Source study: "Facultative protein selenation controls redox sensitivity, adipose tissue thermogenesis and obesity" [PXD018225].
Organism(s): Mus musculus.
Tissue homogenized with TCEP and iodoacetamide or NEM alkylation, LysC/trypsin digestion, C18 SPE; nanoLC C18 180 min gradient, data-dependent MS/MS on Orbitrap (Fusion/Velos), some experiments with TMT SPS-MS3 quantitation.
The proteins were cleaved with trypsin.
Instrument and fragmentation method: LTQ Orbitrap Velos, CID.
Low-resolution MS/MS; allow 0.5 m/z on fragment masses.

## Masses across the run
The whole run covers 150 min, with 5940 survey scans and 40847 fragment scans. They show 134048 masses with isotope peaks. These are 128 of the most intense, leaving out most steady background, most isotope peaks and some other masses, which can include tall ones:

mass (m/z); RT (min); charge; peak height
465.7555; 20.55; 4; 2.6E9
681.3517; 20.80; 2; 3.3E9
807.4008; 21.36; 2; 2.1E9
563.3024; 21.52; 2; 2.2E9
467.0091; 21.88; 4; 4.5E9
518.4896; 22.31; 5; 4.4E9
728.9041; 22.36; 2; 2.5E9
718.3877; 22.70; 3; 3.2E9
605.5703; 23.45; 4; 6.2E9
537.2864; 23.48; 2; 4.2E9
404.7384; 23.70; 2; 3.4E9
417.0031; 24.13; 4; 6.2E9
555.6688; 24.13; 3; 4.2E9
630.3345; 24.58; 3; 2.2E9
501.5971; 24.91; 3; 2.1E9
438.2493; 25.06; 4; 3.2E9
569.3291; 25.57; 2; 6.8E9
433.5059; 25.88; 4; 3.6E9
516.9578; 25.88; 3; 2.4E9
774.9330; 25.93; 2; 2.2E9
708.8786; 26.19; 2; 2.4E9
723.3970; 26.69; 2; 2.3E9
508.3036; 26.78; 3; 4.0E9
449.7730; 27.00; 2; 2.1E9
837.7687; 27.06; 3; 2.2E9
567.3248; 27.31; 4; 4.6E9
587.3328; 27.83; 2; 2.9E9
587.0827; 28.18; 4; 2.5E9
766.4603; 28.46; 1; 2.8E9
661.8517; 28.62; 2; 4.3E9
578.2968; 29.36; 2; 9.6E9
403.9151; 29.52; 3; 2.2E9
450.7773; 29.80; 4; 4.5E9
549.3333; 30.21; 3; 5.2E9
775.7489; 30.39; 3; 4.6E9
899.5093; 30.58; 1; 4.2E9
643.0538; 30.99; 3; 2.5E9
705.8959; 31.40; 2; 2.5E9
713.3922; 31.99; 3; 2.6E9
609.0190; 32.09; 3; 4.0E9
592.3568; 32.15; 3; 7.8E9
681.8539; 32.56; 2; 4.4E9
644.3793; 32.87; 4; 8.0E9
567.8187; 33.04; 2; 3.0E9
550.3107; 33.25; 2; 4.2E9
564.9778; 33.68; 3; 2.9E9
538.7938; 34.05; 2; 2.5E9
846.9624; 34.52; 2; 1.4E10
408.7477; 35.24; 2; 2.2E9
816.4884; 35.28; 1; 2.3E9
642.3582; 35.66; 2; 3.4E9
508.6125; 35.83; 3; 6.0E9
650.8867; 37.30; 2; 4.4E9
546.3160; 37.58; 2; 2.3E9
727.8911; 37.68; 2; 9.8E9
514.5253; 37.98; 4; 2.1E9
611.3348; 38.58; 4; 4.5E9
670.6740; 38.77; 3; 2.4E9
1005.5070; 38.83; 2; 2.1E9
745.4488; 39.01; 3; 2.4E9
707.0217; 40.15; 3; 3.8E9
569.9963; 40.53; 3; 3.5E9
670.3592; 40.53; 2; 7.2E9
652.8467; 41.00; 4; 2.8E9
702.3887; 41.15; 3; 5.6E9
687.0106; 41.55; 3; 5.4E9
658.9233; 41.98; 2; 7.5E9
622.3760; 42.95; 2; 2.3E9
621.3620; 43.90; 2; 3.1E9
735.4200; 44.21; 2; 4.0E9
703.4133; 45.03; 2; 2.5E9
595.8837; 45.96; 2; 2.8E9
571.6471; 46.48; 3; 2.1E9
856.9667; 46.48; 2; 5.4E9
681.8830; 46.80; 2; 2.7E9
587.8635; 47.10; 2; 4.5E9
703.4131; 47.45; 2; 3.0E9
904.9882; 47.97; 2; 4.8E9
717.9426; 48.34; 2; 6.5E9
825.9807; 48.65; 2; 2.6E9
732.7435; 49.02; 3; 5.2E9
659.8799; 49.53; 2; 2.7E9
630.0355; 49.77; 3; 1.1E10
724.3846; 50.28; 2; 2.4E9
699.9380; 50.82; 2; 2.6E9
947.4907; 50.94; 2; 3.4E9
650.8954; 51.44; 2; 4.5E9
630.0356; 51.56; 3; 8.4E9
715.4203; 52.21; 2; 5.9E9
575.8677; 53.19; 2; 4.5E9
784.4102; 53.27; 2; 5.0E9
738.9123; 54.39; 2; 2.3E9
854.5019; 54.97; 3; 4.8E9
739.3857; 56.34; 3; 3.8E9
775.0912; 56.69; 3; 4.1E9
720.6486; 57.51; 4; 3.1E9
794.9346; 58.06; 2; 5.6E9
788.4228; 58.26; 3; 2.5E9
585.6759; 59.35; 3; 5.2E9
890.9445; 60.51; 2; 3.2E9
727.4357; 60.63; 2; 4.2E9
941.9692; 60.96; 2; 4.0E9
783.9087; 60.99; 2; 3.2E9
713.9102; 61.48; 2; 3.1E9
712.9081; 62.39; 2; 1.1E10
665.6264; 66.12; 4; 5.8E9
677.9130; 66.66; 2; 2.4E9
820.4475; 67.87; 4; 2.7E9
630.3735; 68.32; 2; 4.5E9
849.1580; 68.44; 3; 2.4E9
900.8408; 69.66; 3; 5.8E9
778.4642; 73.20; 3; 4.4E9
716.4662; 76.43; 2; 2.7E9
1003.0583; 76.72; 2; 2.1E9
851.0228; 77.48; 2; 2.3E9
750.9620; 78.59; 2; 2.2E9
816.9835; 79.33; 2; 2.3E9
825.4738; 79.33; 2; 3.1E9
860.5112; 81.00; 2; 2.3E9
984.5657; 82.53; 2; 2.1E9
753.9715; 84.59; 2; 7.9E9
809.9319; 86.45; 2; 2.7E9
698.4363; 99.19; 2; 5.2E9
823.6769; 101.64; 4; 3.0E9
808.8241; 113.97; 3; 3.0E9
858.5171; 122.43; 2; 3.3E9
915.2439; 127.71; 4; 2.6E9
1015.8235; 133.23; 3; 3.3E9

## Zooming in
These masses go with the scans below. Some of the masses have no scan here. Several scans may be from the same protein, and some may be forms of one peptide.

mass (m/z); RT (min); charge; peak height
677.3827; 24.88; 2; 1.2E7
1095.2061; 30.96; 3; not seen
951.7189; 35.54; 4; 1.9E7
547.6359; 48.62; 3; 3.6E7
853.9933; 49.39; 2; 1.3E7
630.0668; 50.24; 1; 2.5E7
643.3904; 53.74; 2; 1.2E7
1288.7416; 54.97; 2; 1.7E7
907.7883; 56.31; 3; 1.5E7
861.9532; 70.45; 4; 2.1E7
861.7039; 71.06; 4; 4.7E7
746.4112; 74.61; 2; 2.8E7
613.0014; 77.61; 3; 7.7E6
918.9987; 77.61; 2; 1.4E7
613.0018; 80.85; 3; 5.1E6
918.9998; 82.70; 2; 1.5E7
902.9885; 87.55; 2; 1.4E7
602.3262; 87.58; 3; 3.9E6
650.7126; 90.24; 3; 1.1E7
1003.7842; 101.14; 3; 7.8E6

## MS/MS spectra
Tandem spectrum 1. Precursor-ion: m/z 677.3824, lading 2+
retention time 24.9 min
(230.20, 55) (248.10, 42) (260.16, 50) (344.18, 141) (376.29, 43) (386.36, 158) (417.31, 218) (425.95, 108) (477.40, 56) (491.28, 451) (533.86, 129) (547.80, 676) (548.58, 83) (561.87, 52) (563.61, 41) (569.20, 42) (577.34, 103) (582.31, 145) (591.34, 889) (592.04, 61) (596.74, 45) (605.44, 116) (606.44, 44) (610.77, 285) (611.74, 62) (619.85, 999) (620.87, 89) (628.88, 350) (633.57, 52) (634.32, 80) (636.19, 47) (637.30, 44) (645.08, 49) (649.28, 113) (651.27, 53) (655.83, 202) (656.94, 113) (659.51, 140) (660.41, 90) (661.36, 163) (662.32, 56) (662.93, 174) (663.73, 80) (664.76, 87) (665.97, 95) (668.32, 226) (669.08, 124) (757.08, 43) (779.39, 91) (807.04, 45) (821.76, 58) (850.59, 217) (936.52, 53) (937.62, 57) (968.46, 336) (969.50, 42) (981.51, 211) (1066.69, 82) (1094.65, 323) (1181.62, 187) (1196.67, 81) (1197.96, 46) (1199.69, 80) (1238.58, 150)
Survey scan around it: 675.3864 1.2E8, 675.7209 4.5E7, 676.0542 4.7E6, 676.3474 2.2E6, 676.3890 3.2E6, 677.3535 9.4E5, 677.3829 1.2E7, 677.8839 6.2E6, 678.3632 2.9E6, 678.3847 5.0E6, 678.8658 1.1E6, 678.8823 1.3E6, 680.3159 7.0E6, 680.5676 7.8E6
Assignment: [+229.1629]-RPPAQAMLSGP (90%)
Protein: Thromboxane A2 receptor (Tbxa2r, P30987)
Annotated peaks: 260.16 [y3] | 386.36 [b1] | 425.95 [b6 2+] | 491.28 [b7 2+] | 547.80 [b8 2+] | 591.34 [b9 2+] | 619.85 [b10 2+] | 634.32 [b4-NH3] | 651.27 [b4] | 668.32 [p-H2O 2+] | 779.39 [b5] | 850.59 [b6] | 968.46 [y10] | 969.50 [y10 M+1] | 981.51 [b7] | 1094.65 [b8] | 1181.62 [b9] | 1238.58 [b10]

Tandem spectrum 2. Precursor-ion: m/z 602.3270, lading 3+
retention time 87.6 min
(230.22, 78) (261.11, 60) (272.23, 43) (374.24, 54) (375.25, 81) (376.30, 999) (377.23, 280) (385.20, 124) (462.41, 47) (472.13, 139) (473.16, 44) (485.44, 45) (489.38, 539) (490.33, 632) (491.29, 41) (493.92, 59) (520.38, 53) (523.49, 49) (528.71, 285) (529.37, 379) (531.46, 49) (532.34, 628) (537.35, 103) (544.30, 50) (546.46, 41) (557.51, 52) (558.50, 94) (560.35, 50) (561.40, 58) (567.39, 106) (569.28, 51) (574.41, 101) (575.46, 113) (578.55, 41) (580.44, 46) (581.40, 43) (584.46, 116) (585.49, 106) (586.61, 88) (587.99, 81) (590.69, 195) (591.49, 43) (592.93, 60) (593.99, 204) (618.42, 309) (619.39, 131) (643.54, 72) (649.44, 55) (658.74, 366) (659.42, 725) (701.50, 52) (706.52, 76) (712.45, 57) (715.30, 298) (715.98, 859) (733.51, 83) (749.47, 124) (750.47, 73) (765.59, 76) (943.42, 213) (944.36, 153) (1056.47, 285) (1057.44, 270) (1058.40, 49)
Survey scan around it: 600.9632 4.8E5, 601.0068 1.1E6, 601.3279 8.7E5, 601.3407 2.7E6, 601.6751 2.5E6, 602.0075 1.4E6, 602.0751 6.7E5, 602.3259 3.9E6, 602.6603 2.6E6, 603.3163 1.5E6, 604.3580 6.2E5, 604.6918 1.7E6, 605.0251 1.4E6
Assignment: [+229.1629]-QC[+125.0477]DLEIMEIK[+229.1629] (99%)
Protein: Intersectin-2 (Itsn2, Q9Z0R6)
Annotated peaks: 375.25 [y4 2+] | 376.30 [y1] | 377.23 [y1 M+1] | 472.13 [b5 2+] | 489.38 [y2] | 528.71 [b6 2+] | 569.28 [b2-NH3] | 618.42 [y3] | 619.39 [y3 M+1] | 658.74 [b8 2+] | 715.30 [b9 2+ or y9-H2O 2+] | 749.47 [y4] | 750.47 [y4 M+1] | 943.42 [b5] | 944.36 [b5 M+1] | 1056.47 [b6]

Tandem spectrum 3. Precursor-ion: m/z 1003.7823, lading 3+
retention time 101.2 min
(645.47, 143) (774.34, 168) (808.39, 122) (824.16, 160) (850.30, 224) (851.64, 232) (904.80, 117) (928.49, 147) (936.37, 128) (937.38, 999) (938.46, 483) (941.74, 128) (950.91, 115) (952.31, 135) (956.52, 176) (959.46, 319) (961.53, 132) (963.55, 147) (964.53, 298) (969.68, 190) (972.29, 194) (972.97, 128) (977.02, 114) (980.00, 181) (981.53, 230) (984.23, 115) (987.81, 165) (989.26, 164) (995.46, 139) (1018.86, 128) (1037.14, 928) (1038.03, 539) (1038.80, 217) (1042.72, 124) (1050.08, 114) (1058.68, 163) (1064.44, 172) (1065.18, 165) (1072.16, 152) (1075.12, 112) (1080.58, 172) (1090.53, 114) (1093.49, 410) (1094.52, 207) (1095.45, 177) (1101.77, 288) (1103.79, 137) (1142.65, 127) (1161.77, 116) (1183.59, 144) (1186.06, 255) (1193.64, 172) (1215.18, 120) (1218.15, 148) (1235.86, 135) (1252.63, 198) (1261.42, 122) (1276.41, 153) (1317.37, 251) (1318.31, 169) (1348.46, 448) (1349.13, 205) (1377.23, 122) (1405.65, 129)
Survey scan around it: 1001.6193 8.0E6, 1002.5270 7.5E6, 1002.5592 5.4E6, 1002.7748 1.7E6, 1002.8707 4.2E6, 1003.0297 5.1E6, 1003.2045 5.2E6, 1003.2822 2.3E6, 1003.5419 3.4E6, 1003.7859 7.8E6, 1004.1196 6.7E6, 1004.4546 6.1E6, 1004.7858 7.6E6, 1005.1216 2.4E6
Assignment: [+42.0106]-SAGGPC[+125.0477]PAGAGGGPGGSSC[+125.0477]PVGVSPGGVSMFR (90%)
Protein: Golgi-associated PDZ and coiled-coil motif-containing protein (Gopc, Q8BH60)
Annotated peaks: 645.47 [y13 2+] | 808.39 [b8] | 850.30 [y8] | 936.37 [b10] | 937.38 [y9] | 938.46 [y9 M+1] | 1037.14 [b23 2+] | 1080.58 [b24 2+] | 1093.49 [y11] | 1094.52 [y11 M+1] | 1101.77 [y24 2+] | 1261.42 [b15] | 1348.46 [y28 2+]

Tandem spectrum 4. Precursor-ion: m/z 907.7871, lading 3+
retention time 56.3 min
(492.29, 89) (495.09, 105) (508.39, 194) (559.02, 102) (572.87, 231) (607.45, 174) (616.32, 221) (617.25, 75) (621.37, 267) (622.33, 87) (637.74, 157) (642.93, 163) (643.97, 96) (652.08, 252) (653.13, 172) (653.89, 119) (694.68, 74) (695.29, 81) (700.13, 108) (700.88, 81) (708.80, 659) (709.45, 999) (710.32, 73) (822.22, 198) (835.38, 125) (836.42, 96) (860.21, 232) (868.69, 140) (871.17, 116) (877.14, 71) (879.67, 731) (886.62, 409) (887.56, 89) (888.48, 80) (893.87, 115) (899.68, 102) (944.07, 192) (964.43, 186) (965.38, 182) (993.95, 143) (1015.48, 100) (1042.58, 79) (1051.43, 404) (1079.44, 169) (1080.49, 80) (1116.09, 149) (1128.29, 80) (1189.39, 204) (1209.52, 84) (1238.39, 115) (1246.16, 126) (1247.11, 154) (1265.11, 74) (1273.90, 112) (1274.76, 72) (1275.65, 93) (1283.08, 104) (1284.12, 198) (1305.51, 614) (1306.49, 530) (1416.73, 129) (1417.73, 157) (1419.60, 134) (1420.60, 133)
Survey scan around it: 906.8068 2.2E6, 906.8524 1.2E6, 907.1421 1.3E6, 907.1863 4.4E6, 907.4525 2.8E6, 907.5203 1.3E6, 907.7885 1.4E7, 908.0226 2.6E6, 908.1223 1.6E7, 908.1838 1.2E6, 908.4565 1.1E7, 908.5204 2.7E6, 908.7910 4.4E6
Assignment: [+229.1629]-DK[+229.1629]NAQESANPEDEVDEFLGR (99%)
Protein: Adenylate cyclase type 5 (Adcy5, P84309)
Annotated peaks: 492.29 [y4] | 508.39 [b5 2+] | 572.87 [b6 2+] | 616.32 [b7 2+] | 621.37 [y5] | 622.33 [y5 M+1] | 652.08 [b8 2+] | 708.80 [b9 2+] | 822.22 [b11 2+] | 835.38 [y7] | 879.67 [b12 2+] | 944.07 [b13 2+] | 964.43 [y8] | 993.95 [b14 2+] | 1015.48 [b5] | 1051.43 [b15 2+] | 1079.44 [y9] | 1080.49 [y9 M+1] | 1189.39 [y19 2+ or b17 2+] | 1265.11 [b19-H2O 2+] | 1305.51 [y11] | 1306.49 [y11 M+1] | 1416.73 [b9] | 1419.60 [y12] | 1420.60 [y12 M+1]

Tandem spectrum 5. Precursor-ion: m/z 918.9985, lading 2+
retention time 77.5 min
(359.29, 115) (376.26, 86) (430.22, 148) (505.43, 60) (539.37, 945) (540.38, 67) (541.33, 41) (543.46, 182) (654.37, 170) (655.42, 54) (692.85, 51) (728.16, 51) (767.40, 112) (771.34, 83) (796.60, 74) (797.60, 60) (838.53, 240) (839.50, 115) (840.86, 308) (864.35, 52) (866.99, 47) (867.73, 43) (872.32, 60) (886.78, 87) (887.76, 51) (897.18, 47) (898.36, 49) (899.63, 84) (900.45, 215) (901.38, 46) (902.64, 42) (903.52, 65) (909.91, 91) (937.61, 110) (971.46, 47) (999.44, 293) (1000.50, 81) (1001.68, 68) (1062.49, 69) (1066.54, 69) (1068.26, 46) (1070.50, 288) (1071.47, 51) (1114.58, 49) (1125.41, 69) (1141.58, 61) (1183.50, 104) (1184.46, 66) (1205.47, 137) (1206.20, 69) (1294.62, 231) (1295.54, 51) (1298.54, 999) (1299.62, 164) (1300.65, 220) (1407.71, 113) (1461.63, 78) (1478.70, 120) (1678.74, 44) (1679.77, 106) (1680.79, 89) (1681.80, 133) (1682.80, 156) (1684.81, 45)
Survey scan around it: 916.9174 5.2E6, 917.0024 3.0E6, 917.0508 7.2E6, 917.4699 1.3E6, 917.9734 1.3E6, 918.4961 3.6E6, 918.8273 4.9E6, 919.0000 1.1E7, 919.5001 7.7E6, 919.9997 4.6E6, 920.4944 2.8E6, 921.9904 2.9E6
Assignment: [+229.1629]-EAIC[+125.0477]EVALDYK[+229.1629] (99%)
Protein: Spectrin beta chain, non-erythrocytic 1 (Sptbn1, Q62261)
Annotated peaks: 359.29 [b1 or y1-NH3] | 376.26 [y1] | 430.22 [b2] | 539.37 [y2] | 540.38 [y2 M+1] | 543.46 [b3] | 654.37 [y3] | 655.42 [y3 M+1] | 767.40 [y4] | 771.34 [b4] | 838.53 [y5] | 839.50 [y5 M+1] | 872.32 [a5] | 900.45 [b5] | 901.38 [b5 M+1] | 909.91 [p-H2O 2+] | 937.61 [y6] | 971.46 [a6] | 999.44 [b6] | 1000.50 [b6 M+1] | 1066.54 [y7] | 1070.50 [b7] | 1071.47 [b7 M+1] | 1183.50 [b8] | 1184.46 [b8 M+1] | 1294.62 [y8] | 1295.54 [y8 M+1] | 1298.54 [b9] | 1299.62 [b9 M+1] | 1407.71 [y9] | 1478.70 [y10]

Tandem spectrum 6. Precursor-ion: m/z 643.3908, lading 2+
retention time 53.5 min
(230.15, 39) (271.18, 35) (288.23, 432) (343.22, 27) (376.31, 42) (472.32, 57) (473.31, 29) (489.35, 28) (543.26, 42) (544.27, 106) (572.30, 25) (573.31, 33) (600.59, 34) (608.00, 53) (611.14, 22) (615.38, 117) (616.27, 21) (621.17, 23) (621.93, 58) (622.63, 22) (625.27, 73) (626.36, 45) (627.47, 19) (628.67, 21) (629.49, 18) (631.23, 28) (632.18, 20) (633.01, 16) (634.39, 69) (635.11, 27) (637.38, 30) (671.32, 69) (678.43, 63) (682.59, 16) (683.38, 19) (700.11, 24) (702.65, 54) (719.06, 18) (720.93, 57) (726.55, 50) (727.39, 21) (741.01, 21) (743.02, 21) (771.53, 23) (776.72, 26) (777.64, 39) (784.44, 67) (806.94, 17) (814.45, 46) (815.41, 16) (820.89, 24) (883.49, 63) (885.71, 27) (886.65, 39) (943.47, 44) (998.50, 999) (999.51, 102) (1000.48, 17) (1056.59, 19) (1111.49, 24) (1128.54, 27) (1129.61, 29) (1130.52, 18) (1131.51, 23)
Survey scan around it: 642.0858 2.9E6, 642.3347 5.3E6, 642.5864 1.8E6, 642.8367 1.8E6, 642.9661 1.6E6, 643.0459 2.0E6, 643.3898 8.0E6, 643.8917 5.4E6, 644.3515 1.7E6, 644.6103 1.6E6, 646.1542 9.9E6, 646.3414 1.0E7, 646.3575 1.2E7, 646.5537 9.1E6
Assignment: [+229.1629]-LEAQLVDLR (99%)
Protein: Golgi-associated PDZ and coiled-coil motif-containing protein (Gopc, Q8BH60)
Annotated peaks: 271.18 [y2-NH3] | 288.23 [y2] | 343.22 [b1] | 543.26 [b3] | 615.38 [y5] | 616.27 [y5 M+1] | 634.39 [p-H2O 2+] | 671.32 [b4] | 784.44 [b5] | 814.45 [y7] | 815.41 [y7 M+1] | 883.49 [b6] | 943.47 [y8] | 998.50 [b7] | 999.51 [b7 M+1]

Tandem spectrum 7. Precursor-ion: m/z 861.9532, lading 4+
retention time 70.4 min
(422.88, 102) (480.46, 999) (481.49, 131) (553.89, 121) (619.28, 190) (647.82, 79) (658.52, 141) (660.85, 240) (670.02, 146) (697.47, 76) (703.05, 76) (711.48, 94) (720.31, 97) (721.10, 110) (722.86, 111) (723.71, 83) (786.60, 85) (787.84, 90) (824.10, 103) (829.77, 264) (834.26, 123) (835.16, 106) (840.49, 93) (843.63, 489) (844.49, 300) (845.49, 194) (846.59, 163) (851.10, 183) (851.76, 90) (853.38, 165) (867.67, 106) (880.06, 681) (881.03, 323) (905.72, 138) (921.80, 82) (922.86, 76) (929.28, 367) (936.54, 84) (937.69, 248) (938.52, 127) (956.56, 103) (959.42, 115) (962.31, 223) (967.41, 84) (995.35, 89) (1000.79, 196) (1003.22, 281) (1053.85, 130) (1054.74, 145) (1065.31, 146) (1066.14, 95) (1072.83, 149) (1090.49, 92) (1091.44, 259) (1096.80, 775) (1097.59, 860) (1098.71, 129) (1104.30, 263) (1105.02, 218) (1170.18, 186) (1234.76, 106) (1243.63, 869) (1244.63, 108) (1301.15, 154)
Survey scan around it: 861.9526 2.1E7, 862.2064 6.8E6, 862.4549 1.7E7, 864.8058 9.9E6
Assignment: [+229.1629]-K[+229.1629]QEDFMTTMDANEEK[+229.1629]INAVVETGR picked at isotope +1 (80%); [+229.1629]-K[+229.1629]QEDFMTTMDAN[+0.9840]EEK[+229.1629]INAVVETGR (5%); something else (15%)
The 1 Da shift has two readings: isotope or deamidation.
Protein: Spectrin beta chain, non-erythrocytic 1 (Sptbn1, Q62261)
Annotated peaks (best match): 422.88 [b3 2+] | 480.46 [b4 2+] | 553.89 [b5 2+] | 658.52 [y10 2+] | 670.02 [b7 2+] | 697.47 [b2-H2O] | 703.05 [y17 3+] | 787.84 [y12 2+] | 843.63 [b10 2+] | 880.06 [y14 2+] | 937.69 [y15 2+] | 959.42 [b4] | 1000.79 [b13 2+] | 1003.22 [y16 2+] | 1053.85 [y17 2+] | 1065.31 [b14 2+] | 1104.30 [y18 2+]

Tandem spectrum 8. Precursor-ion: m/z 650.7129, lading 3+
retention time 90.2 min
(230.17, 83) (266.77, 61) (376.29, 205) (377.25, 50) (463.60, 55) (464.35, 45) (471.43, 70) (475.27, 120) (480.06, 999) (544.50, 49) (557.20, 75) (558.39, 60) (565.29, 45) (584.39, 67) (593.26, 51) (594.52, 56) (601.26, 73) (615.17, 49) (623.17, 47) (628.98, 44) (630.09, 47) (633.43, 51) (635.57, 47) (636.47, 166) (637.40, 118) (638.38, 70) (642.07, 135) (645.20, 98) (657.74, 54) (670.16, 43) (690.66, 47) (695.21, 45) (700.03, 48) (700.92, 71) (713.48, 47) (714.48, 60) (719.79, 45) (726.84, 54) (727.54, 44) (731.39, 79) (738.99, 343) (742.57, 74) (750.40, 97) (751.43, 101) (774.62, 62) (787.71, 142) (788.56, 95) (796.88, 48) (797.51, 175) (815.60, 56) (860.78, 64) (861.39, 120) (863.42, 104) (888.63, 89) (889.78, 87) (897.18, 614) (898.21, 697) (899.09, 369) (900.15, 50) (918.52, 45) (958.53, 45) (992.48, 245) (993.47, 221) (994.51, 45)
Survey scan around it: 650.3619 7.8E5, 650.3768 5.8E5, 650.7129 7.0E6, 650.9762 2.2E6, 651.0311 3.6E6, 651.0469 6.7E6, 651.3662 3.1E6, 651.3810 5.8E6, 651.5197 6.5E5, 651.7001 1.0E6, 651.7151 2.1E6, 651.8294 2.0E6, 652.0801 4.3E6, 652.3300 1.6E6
Assignment: [+229.1629]-FMELLEPLSERK[+229.1629] (99%)
Protein: Spectrin beta chain, non-erythrocytic 1 (Sptbn1, Q62261)
Annotated peaks: 376.29 [y1] | 480.06 [y6 2+] | 636.47 [b9-H2O 2+] | 731.39 [y4-NH3] | 750.40 [b4] | 787.71 [y11 2+ or b11 2+] | 861.39 [y5] | 863.42 [b5] | 958.53 [y6] | 992.48 [b6]

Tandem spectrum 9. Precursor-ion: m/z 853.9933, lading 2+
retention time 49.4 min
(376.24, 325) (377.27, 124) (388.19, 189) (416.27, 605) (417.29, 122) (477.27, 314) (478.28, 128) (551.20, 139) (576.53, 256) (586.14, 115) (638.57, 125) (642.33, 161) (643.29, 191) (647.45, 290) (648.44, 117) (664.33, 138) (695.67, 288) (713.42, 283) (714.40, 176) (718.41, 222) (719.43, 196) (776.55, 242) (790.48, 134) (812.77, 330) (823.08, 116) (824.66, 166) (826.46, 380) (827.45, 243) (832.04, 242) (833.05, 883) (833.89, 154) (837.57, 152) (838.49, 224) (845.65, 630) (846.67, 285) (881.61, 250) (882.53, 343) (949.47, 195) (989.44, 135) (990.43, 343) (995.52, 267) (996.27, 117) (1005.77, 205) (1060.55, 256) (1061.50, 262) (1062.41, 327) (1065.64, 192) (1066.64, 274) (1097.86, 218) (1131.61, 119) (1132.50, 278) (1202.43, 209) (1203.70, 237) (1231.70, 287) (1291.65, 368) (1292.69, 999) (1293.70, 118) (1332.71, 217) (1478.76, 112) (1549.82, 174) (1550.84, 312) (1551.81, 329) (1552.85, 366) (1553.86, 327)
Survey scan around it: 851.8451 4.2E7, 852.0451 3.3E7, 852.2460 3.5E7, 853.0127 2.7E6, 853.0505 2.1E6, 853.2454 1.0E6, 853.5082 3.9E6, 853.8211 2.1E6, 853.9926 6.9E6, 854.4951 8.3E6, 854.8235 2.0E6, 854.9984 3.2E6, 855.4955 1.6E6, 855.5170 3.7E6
Assignment: [+229.1629]-GEPEALYAAVTK[+229.1629] (99%)
Protein: Intersectin-2 (Itsn2, Q9Z0R6)
Annotated peaks: 376.24 [y1] | 388.19 [a2] | 416.27 [b2] | 417.29 [b2 M+1] | 477.27 [y2] | 478.28 [y2 M+1] | 576.53 [y3] | 642.33 [b4] | 647.45 [y4] | 648.44 [y4 M+1] | 713.42 [b5] | 718.41 [y5] | 826.46 [b6] | 827.45 [b6 M+1] | 881.61 [y6] | 989.44 [b7] | 1060.55 [b8] | 1065.64 [y8] | 1131.61 [b9] | 1291.65 [y10]

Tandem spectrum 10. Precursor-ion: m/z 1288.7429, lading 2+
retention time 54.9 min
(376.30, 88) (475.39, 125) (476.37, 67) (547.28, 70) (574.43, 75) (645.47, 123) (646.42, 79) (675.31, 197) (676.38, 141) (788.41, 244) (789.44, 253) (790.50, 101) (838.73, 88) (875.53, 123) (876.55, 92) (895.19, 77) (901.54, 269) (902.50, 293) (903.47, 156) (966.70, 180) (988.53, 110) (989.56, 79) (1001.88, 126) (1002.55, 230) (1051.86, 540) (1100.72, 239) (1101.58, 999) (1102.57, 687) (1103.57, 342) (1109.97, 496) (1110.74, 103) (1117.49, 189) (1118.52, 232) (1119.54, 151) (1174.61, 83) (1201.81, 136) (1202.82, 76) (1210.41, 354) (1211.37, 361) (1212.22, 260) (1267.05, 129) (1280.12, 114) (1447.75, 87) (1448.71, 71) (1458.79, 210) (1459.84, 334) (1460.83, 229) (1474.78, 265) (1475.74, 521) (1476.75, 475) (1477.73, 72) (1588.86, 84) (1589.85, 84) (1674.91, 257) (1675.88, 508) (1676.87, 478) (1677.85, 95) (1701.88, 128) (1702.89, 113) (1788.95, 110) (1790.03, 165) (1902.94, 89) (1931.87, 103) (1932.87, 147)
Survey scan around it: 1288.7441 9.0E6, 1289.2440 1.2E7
Assignment: [+229.1629]-EGMQLISEK[+229.1629]PETEAVVK[+229.1629] picked at isotope +1 (95%)
Protein: Spectrin beta chain, non-erythrocytic 1 (Sptbn1, Q62261)
Annotated peaks: 376.30 [y1] | 475.39 [y2] | 547.28 [b3] | 574.43 [y3] | 645.47 [y4] | 675.31 [b4] | 788.41 [b5] | 875.53 [y6] | 901.54 [b6] | 988.53 [b7] | 989.56 [b7 M+1] | 1101.58 [y8] | 1102.57 [y8 M+1] | 1117.49 [b8] | 1458.79 [y9] | 1474.78 [b9] | 1674.91 [y11] | 1902.94 [a13]

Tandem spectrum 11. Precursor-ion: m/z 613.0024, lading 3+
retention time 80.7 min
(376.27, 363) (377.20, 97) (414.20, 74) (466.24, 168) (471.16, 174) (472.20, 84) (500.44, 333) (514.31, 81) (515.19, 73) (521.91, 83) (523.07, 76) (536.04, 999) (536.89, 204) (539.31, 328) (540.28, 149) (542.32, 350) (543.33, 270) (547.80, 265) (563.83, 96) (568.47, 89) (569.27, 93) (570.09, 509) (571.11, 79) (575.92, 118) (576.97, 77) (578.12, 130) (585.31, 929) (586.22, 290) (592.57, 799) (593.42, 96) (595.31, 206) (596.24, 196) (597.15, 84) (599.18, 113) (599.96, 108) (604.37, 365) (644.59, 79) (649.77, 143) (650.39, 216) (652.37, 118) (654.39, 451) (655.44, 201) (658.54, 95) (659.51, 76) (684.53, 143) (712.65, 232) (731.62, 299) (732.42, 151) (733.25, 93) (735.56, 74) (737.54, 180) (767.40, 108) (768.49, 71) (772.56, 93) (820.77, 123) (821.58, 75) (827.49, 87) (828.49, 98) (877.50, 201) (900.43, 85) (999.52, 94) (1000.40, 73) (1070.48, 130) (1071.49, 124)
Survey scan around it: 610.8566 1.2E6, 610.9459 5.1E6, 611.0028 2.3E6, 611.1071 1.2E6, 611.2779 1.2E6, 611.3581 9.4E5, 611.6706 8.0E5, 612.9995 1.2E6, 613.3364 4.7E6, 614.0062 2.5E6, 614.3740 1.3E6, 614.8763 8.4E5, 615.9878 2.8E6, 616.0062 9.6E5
The same neutral mass as scan 5, at another charge, but 3 min later. Shared peaks include that scan's b5, b6, b7, y1, y2, y3 and y4.
Assignment: [+229.1629]-EAIC[+125.0477]EVALDYK[+229.1629] (90%)
Protein: Spectrin beta chain, non-erythrocytic 1 (Sptbn1, Q62261)
Annotated peaks: 376.27 [y1] | 377.20 [y1 M+1] | 500.44 [b6 2+] | 536.04 [b7 2+] | 539.31 [y2] | 540.28 [y2 M+1] | 592.57 [b8 2+] | 649.77 [b9 2+] | 654.39 [y3] | 655.44 [y3 M+1] | 767.40 [y4] | 900.43 [b5] | 999.52 [b6] | 1000.40 [b6 M+1] | 1070.48 [b7]

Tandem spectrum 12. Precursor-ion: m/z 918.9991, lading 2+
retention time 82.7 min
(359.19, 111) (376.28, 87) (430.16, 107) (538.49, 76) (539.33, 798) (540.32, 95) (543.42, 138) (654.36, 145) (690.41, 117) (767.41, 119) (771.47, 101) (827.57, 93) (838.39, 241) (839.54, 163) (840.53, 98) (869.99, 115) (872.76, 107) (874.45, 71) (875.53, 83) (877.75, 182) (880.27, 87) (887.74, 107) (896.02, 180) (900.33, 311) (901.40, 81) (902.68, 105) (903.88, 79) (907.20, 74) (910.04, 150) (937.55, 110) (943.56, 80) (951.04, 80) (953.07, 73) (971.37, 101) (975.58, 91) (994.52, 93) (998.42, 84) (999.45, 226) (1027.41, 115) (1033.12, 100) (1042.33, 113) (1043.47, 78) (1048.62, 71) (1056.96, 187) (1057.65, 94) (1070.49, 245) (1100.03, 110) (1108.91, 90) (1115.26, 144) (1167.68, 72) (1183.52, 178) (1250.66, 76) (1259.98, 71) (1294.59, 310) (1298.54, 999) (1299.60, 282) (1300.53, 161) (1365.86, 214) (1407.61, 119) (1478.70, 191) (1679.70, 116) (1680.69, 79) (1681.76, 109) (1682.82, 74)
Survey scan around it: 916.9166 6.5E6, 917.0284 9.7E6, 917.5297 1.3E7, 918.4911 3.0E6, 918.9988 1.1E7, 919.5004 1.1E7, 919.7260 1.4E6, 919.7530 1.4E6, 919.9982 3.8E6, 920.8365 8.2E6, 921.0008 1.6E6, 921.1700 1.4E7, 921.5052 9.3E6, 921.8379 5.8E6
Same precursor as scan 5, but 5 min later. Recurring here: scan 5's y2, y3, y4, y5, y6, y8, y9 and y10.
Assignment: [+229.1629]-EAIC[+125.0477]EVALDYK[+229.1629] (99%)
Protein: Spectrin beta chain, non-erythrocytic 1 (Sptbn1, Q62261)
Annotated peaks: 359.19 [b1] | 376.28 [y1] | 430.16 [b2] | 539.33 [y2] | 540.32 [y2 M+1] | 543.42 [b3] | 654.36 [y3] | 767.41 [y4] | 771.47 [b4] | 838.39 [y5] | 839.54 [y5 M+1] | 900.33 [b5] | 901.40 [b5 M+1] | 910.04 [p-H2O 2+] | 937.55 [y6] | 999.45 [b6] | 1048.62 [y7-H2O] | 1070.49 [b7] | 1183.52 [b8] | 1294.59 [y8] | 1298.54 [b9] | 1299.60 [b9 M+1] | 1407.61 [y9] | 1478.70 [y10]

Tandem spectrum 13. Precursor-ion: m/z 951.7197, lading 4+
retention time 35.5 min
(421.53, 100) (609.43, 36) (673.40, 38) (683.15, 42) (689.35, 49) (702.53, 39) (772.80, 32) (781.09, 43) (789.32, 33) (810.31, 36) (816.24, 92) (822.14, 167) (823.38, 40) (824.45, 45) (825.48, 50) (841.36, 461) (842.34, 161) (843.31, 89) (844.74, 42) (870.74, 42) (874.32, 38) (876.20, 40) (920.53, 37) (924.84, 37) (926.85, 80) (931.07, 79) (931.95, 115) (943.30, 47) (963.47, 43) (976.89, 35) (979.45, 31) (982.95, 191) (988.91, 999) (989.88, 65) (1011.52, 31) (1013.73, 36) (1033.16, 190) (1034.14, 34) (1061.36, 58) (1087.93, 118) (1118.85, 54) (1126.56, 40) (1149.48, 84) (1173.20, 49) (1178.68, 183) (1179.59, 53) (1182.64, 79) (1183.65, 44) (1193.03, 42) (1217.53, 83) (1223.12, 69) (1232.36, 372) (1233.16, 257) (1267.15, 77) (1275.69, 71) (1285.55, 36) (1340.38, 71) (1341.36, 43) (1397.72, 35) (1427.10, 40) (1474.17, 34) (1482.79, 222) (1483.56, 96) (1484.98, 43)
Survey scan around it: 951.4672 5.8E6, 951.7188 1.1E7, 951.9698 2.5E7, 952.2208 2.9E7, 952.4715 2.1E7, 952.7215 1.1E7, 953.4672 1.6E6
Assignment: [+229.1629]-VSEEAESQQWDTSK[+229.1629]GDQVSQN[+0.9840]GLPAEQGSPR (85%); something else (15%)
Protein: Spectrin beta chain, non-erythrocytic 1 (Sptbn1, Q62261)
Annotated peaks: 421.53 [y8 2+] | 673.40 [y6] | 824.45 [y8-NH3] | 841.36 [y8] | 874.32 [b6] | 1011.52 [y10] | 1126.56 [y11] | 1182.64 [b17 2+] | 1217.53 [b9] | 1232.36 [b18 2+] | 1275.69 [b19 2+]

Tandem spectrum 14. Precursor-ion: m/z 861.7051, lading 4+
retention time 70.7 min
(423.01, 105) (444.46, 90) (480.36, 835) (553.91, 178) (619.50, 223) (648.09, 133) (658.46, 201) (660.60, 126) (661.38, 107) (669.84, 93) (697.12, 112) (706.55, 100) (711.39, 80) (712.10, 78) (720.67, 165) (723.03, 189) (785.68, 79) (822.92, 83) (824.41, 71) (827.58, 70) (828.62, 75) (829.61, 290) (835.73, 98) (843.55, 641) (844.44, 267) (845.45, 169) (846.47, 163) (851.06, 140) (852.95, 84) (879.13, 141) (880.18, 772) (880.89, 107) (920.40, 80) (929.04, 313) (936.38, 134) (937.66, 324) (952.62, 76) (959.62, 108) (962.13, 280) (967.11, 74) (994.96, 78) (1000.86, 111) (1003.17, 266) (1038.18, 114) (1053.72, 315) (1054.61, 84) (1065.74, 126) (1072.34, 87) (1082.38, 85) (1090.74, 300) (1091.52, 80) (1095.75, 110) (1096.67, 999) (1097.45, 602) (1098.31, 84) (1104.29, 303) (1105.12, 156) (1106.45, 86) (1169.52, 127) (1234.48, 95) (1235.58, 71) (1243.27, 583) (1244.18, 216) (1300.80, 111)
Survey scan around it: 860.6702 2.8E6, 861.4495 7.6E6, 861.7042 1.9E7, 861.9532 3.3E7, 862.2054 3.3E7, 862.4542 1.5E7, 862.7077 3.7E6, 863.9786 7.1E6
Assignment: [+229.1629]-K[+229.1629]QEDFMTTMDANEEK[+229.1629]INAVVETGR (99%)
Protein: Spectrin beta chain, non-erythrocytic 1 (Sptbn1, Q62261)
Annotated peaks: 423.01 [b3 2+] | 480.36 [b4 2+] | 553.91 [b5 2+] | 619.50 [b6 2+ or y15-H2O 3+] | 658.46 [y10 2+] | 669.84 [b7 2+] | 720.67 [b8 2+] | 723.03 [y11 2+] | 828.62 [y8-NH3] | 843.55 [b10 2+] | 879.13 [b11 2+] | 880.18 [y14 2+] | 929.04 [b18 3+] | 936.38 [b12 2+] | 937.66 [y15 2+] | 959.62 [b4] | 962.13 [b19 3+] | 1000.86 [b13 2+] | 1003.17 [y16 2+] | 1038.18 [b21 3+] | 1053.72 [y17 2+] | 1090.74 [b23 3+] | 1104.29 [y18 2+] | 1106.45 [b5] | 1169.52 [y19 2+] | 1243.27 [y20 2+]

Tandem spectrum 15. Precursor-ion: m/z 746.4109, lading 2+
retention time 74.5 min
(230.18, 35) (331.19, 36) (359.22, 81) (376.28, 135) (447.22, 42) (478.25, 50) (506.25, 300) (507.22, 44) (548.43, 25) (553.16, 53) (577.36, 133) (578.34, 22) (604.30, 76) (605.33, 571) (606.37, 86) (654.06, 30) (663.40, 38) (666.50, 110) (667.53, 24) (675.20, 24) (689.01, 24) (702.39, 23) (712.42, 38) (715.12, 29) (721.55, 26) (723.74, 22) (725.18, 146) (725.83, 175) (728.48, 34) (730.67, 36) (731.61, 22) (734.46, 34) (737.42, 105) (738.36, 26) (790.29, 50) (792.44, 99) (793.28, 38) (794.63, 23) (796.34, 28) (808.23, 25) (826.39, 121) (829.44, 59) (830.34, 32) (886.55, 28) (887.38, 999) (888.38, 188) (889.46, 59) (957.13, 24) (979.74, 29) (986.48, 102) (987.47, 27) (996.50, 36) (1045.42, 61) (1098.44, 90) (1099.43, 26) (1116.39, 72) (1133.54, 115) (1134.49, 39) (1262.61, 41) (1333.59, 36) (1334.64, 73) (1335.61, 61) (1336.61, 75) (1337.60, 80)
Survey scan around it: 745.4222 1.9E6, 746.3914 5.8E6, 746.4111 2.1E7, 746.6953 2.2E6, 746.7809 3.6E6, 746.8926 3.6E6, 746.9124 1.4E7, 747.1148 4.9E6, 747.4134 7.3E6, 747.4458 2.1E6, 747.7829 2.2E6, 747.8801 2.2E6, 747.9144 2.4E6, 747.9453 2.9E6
Assignment: [+229.1629]-EFVPWC[+125.0477]K[+229.1629] (99%)
Protein: a variant or close relative of Coenzyme Q-binding protein COQ10 homolog B, mitochondrial (Coq10b, Q3THF9)
Annotated peaks: 331.19 [a1] | 359.22 [b1] | 376.28 [y1] | 478.25 [a2] | 506.25 [b2] | 507.22 [b2 M+1] | 577.36 [a3] | 604.30 [y2] | 605.33 [b3] | 606.37 [b3 M+1] | 702.39 [b4] | 737.42 [p-H2O 2+] | 790.29 [y3] | 887.38 [y4] | 986.48 [y5] | 987.47 [y5 M+1] | 1098.44 [b6-H2O] | 1099.43 [b6-H2O M+1] | 1133.54 [y6] | 1134.49 [y6 M+1]

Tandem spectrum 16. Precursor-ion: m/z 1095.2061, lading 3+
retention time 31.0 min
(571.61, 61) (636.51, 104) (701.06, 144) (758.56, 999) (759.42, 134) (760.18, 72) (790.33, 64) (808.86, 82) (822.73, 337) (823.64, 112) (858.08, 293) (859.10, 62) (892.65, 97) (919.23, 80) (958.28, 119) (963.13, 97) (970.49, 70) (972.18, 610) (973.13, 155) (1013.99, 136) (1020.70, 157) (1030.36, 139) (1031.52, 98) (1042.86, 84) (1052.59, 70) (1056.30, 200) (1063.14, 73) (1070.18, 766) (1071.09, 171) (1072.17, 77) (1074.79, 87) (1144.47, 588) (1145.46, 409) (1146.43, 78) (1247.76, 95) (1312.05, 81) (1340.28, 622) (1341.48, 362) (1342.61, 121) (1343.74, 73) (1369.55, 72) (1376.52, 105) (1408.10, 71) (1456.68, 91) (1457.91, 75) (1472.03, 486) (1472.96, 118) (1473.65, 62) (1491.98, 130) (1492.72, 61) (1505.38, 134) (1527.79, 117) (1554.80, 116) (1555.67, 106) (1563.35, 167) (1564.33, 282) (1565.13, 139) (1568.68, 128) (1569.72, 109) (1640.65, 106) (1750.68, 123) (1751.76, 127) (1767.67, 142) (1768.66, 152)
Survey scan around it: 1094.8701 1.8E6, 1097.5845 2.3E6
Assignment: [+229.1629]-AASSPAK[+229.1629]AEEDQAC[+125.0477]PVPQEEEEEVR picked at isotope +1 (85%); [+229.1629]-AASSPAK[+229.1629]AEEDQAC[+125.0477]PVPQ[+0.9840]EEEEEVR (15%)
The 1 Da shift has two readings: isotope or deamidation.
Protein: Adiponectin receptor protein 1 (Adipor1, Q91VH1)
Annotated peaks (best match): 636.51 [b9 2+] | 701.06 [b10 2+] | 758.56 [b11 2+] | 790.33 [y6] | 822.73 [b12 2+] | 858.08 [b13 2+] | 919.23 [y7] | 963.13 [b14-H2O 2+] | 972.18 [b14 2+] | 1020.70 [b15 2+] | 1030.36 [y8-NH3] | 1031.52 [y8-NH3 M+1] | 1070.18 [b16 2+] | 1144.47 [y9] | 1145.46 [y9 M+1] | 1340.28 [y11] | 1341.48 [y11 M+1] | 1369.55 [y21 2+] | 1376.52 [b21 2+] | 1491.98 [y24 2+] | 1505.38 [b23 2+] | 1554.80 [b24 2+] | 1568.68 [y12] | 1569.72 [y12 M+1] | 1750.68 [y14-NH3] | 1751.76 [y14-NH3 M+1] | 1767.67 [y14] | 1768.66 [y14 M+1]

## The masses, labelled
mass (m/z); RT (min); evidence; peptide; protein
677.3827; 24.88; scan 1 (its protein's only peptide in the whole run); [+229.1629]-RPPAQAMLSGP; Tbxa2r (rests on one peptide)
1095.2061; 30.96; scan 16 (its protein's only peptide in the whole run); [+229.1629]-AASSPAK[+229.1629]AEEDQAC[+125.0477]PVPQEEEEEVR picked at isotope +1; Adipor1 (rests on one peptide)
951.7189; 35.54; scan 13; [+229.1629]-VSEEAESQQWDTSK[+229.1629]GDQVSQN[+0.9840]GLPAEQGSPR; Sptbn1
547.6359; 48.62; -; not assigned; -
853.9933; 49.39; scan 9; [+229.1629]-GEPEALYAAVTK[+229.1629]; Itsn2
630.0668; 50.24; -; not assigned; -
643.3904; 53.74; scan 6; [+229.1629]-LEAQLVDLR; Gopc
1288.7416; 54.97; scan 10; [+229.1629]-EGMQLISEK[+229.1629]PETEAVVK[+229.1629] picked at isotope +1; Sptbn1
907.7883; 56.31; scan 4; [+229.1629]-DK[+229.1629]NAQESANPEDEVDEFLGR; Adcy5
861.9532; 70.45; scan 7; [+229.1629]-K[+229.1629]QEDFMTTMDANEEK[+229.1629]INAVVETGR picked at isotope +1 (uncertain); Sptbn1
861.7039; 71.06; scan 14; [+229.1629]-K[+229.1629]QEDFMTTMDANEEK[+229.1629]INAVVETGR; Sptbn1
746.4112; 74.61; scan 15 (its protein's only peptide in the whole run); [+229.1629]-EFVPWC[+125.0477]K[+229.1629]; a variant or close relative of Coq10b (rests on one peptide)
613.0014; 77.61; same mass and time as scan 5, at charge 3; [+229.1629]-EAIC[+125.0477]EVALDYK[+229.1629]; Sptbn1
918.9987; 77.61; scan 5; [+229.1629]-EAIC[+125.0477]EVALDYK[+229.1629]; Sptbn1
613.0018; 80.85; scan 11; [+229.1629]-EAIC[+125.0477]EVALDYK[+229.1629]; Sptbn1
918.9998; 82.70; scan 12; [+229.1629]-EAIC[+125.0477]EVALDYK[+229.1629]; Sptbn1
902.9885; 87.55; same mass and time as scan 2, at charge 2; [+229.1629]-QC[+125.0477]DLEIMEIK[+229.1629]; Itsn2
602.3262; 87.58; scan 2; [+229.1629]-QC[+125.0477]DLEIMEIK[+229.1629]; Itsn2
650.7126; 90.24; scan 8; [+229.1629]-FMELLEPLSERK[+229.1629]; Sptbn1
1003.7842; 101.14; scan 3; [+42.0106]-SAGGPC[+125.0477]PAGAGGGPGGSSC[+125.0477]PVGVSPGGVSMFR; Gopc

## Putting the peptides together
- Scans 2 and 9: 2 peptides of Intersectin-2 (Itsn2, Q9Z0R6). These scans cover residues 530-539 and 916-927 of its 1659 residues.
- Scans 3 and 6: 2 peptides of Golgi-associated PDZ and coiled-coil motif-containing protein (Gopc, Q8BH60). These scans cover residues 2-33 and 95-103 of its 463 residues.
- Scans 5, 7, 8, 10, 11, 12, 13 and 14: 5 peptides of Spectrin beta chain, non-erythrocytic 1 (Sptbn1, Q62261). These scans cover residues 1210-1233, 1336-1352, 1467-1478, 2109-2139 and 2258-2268 of its 2363 residues.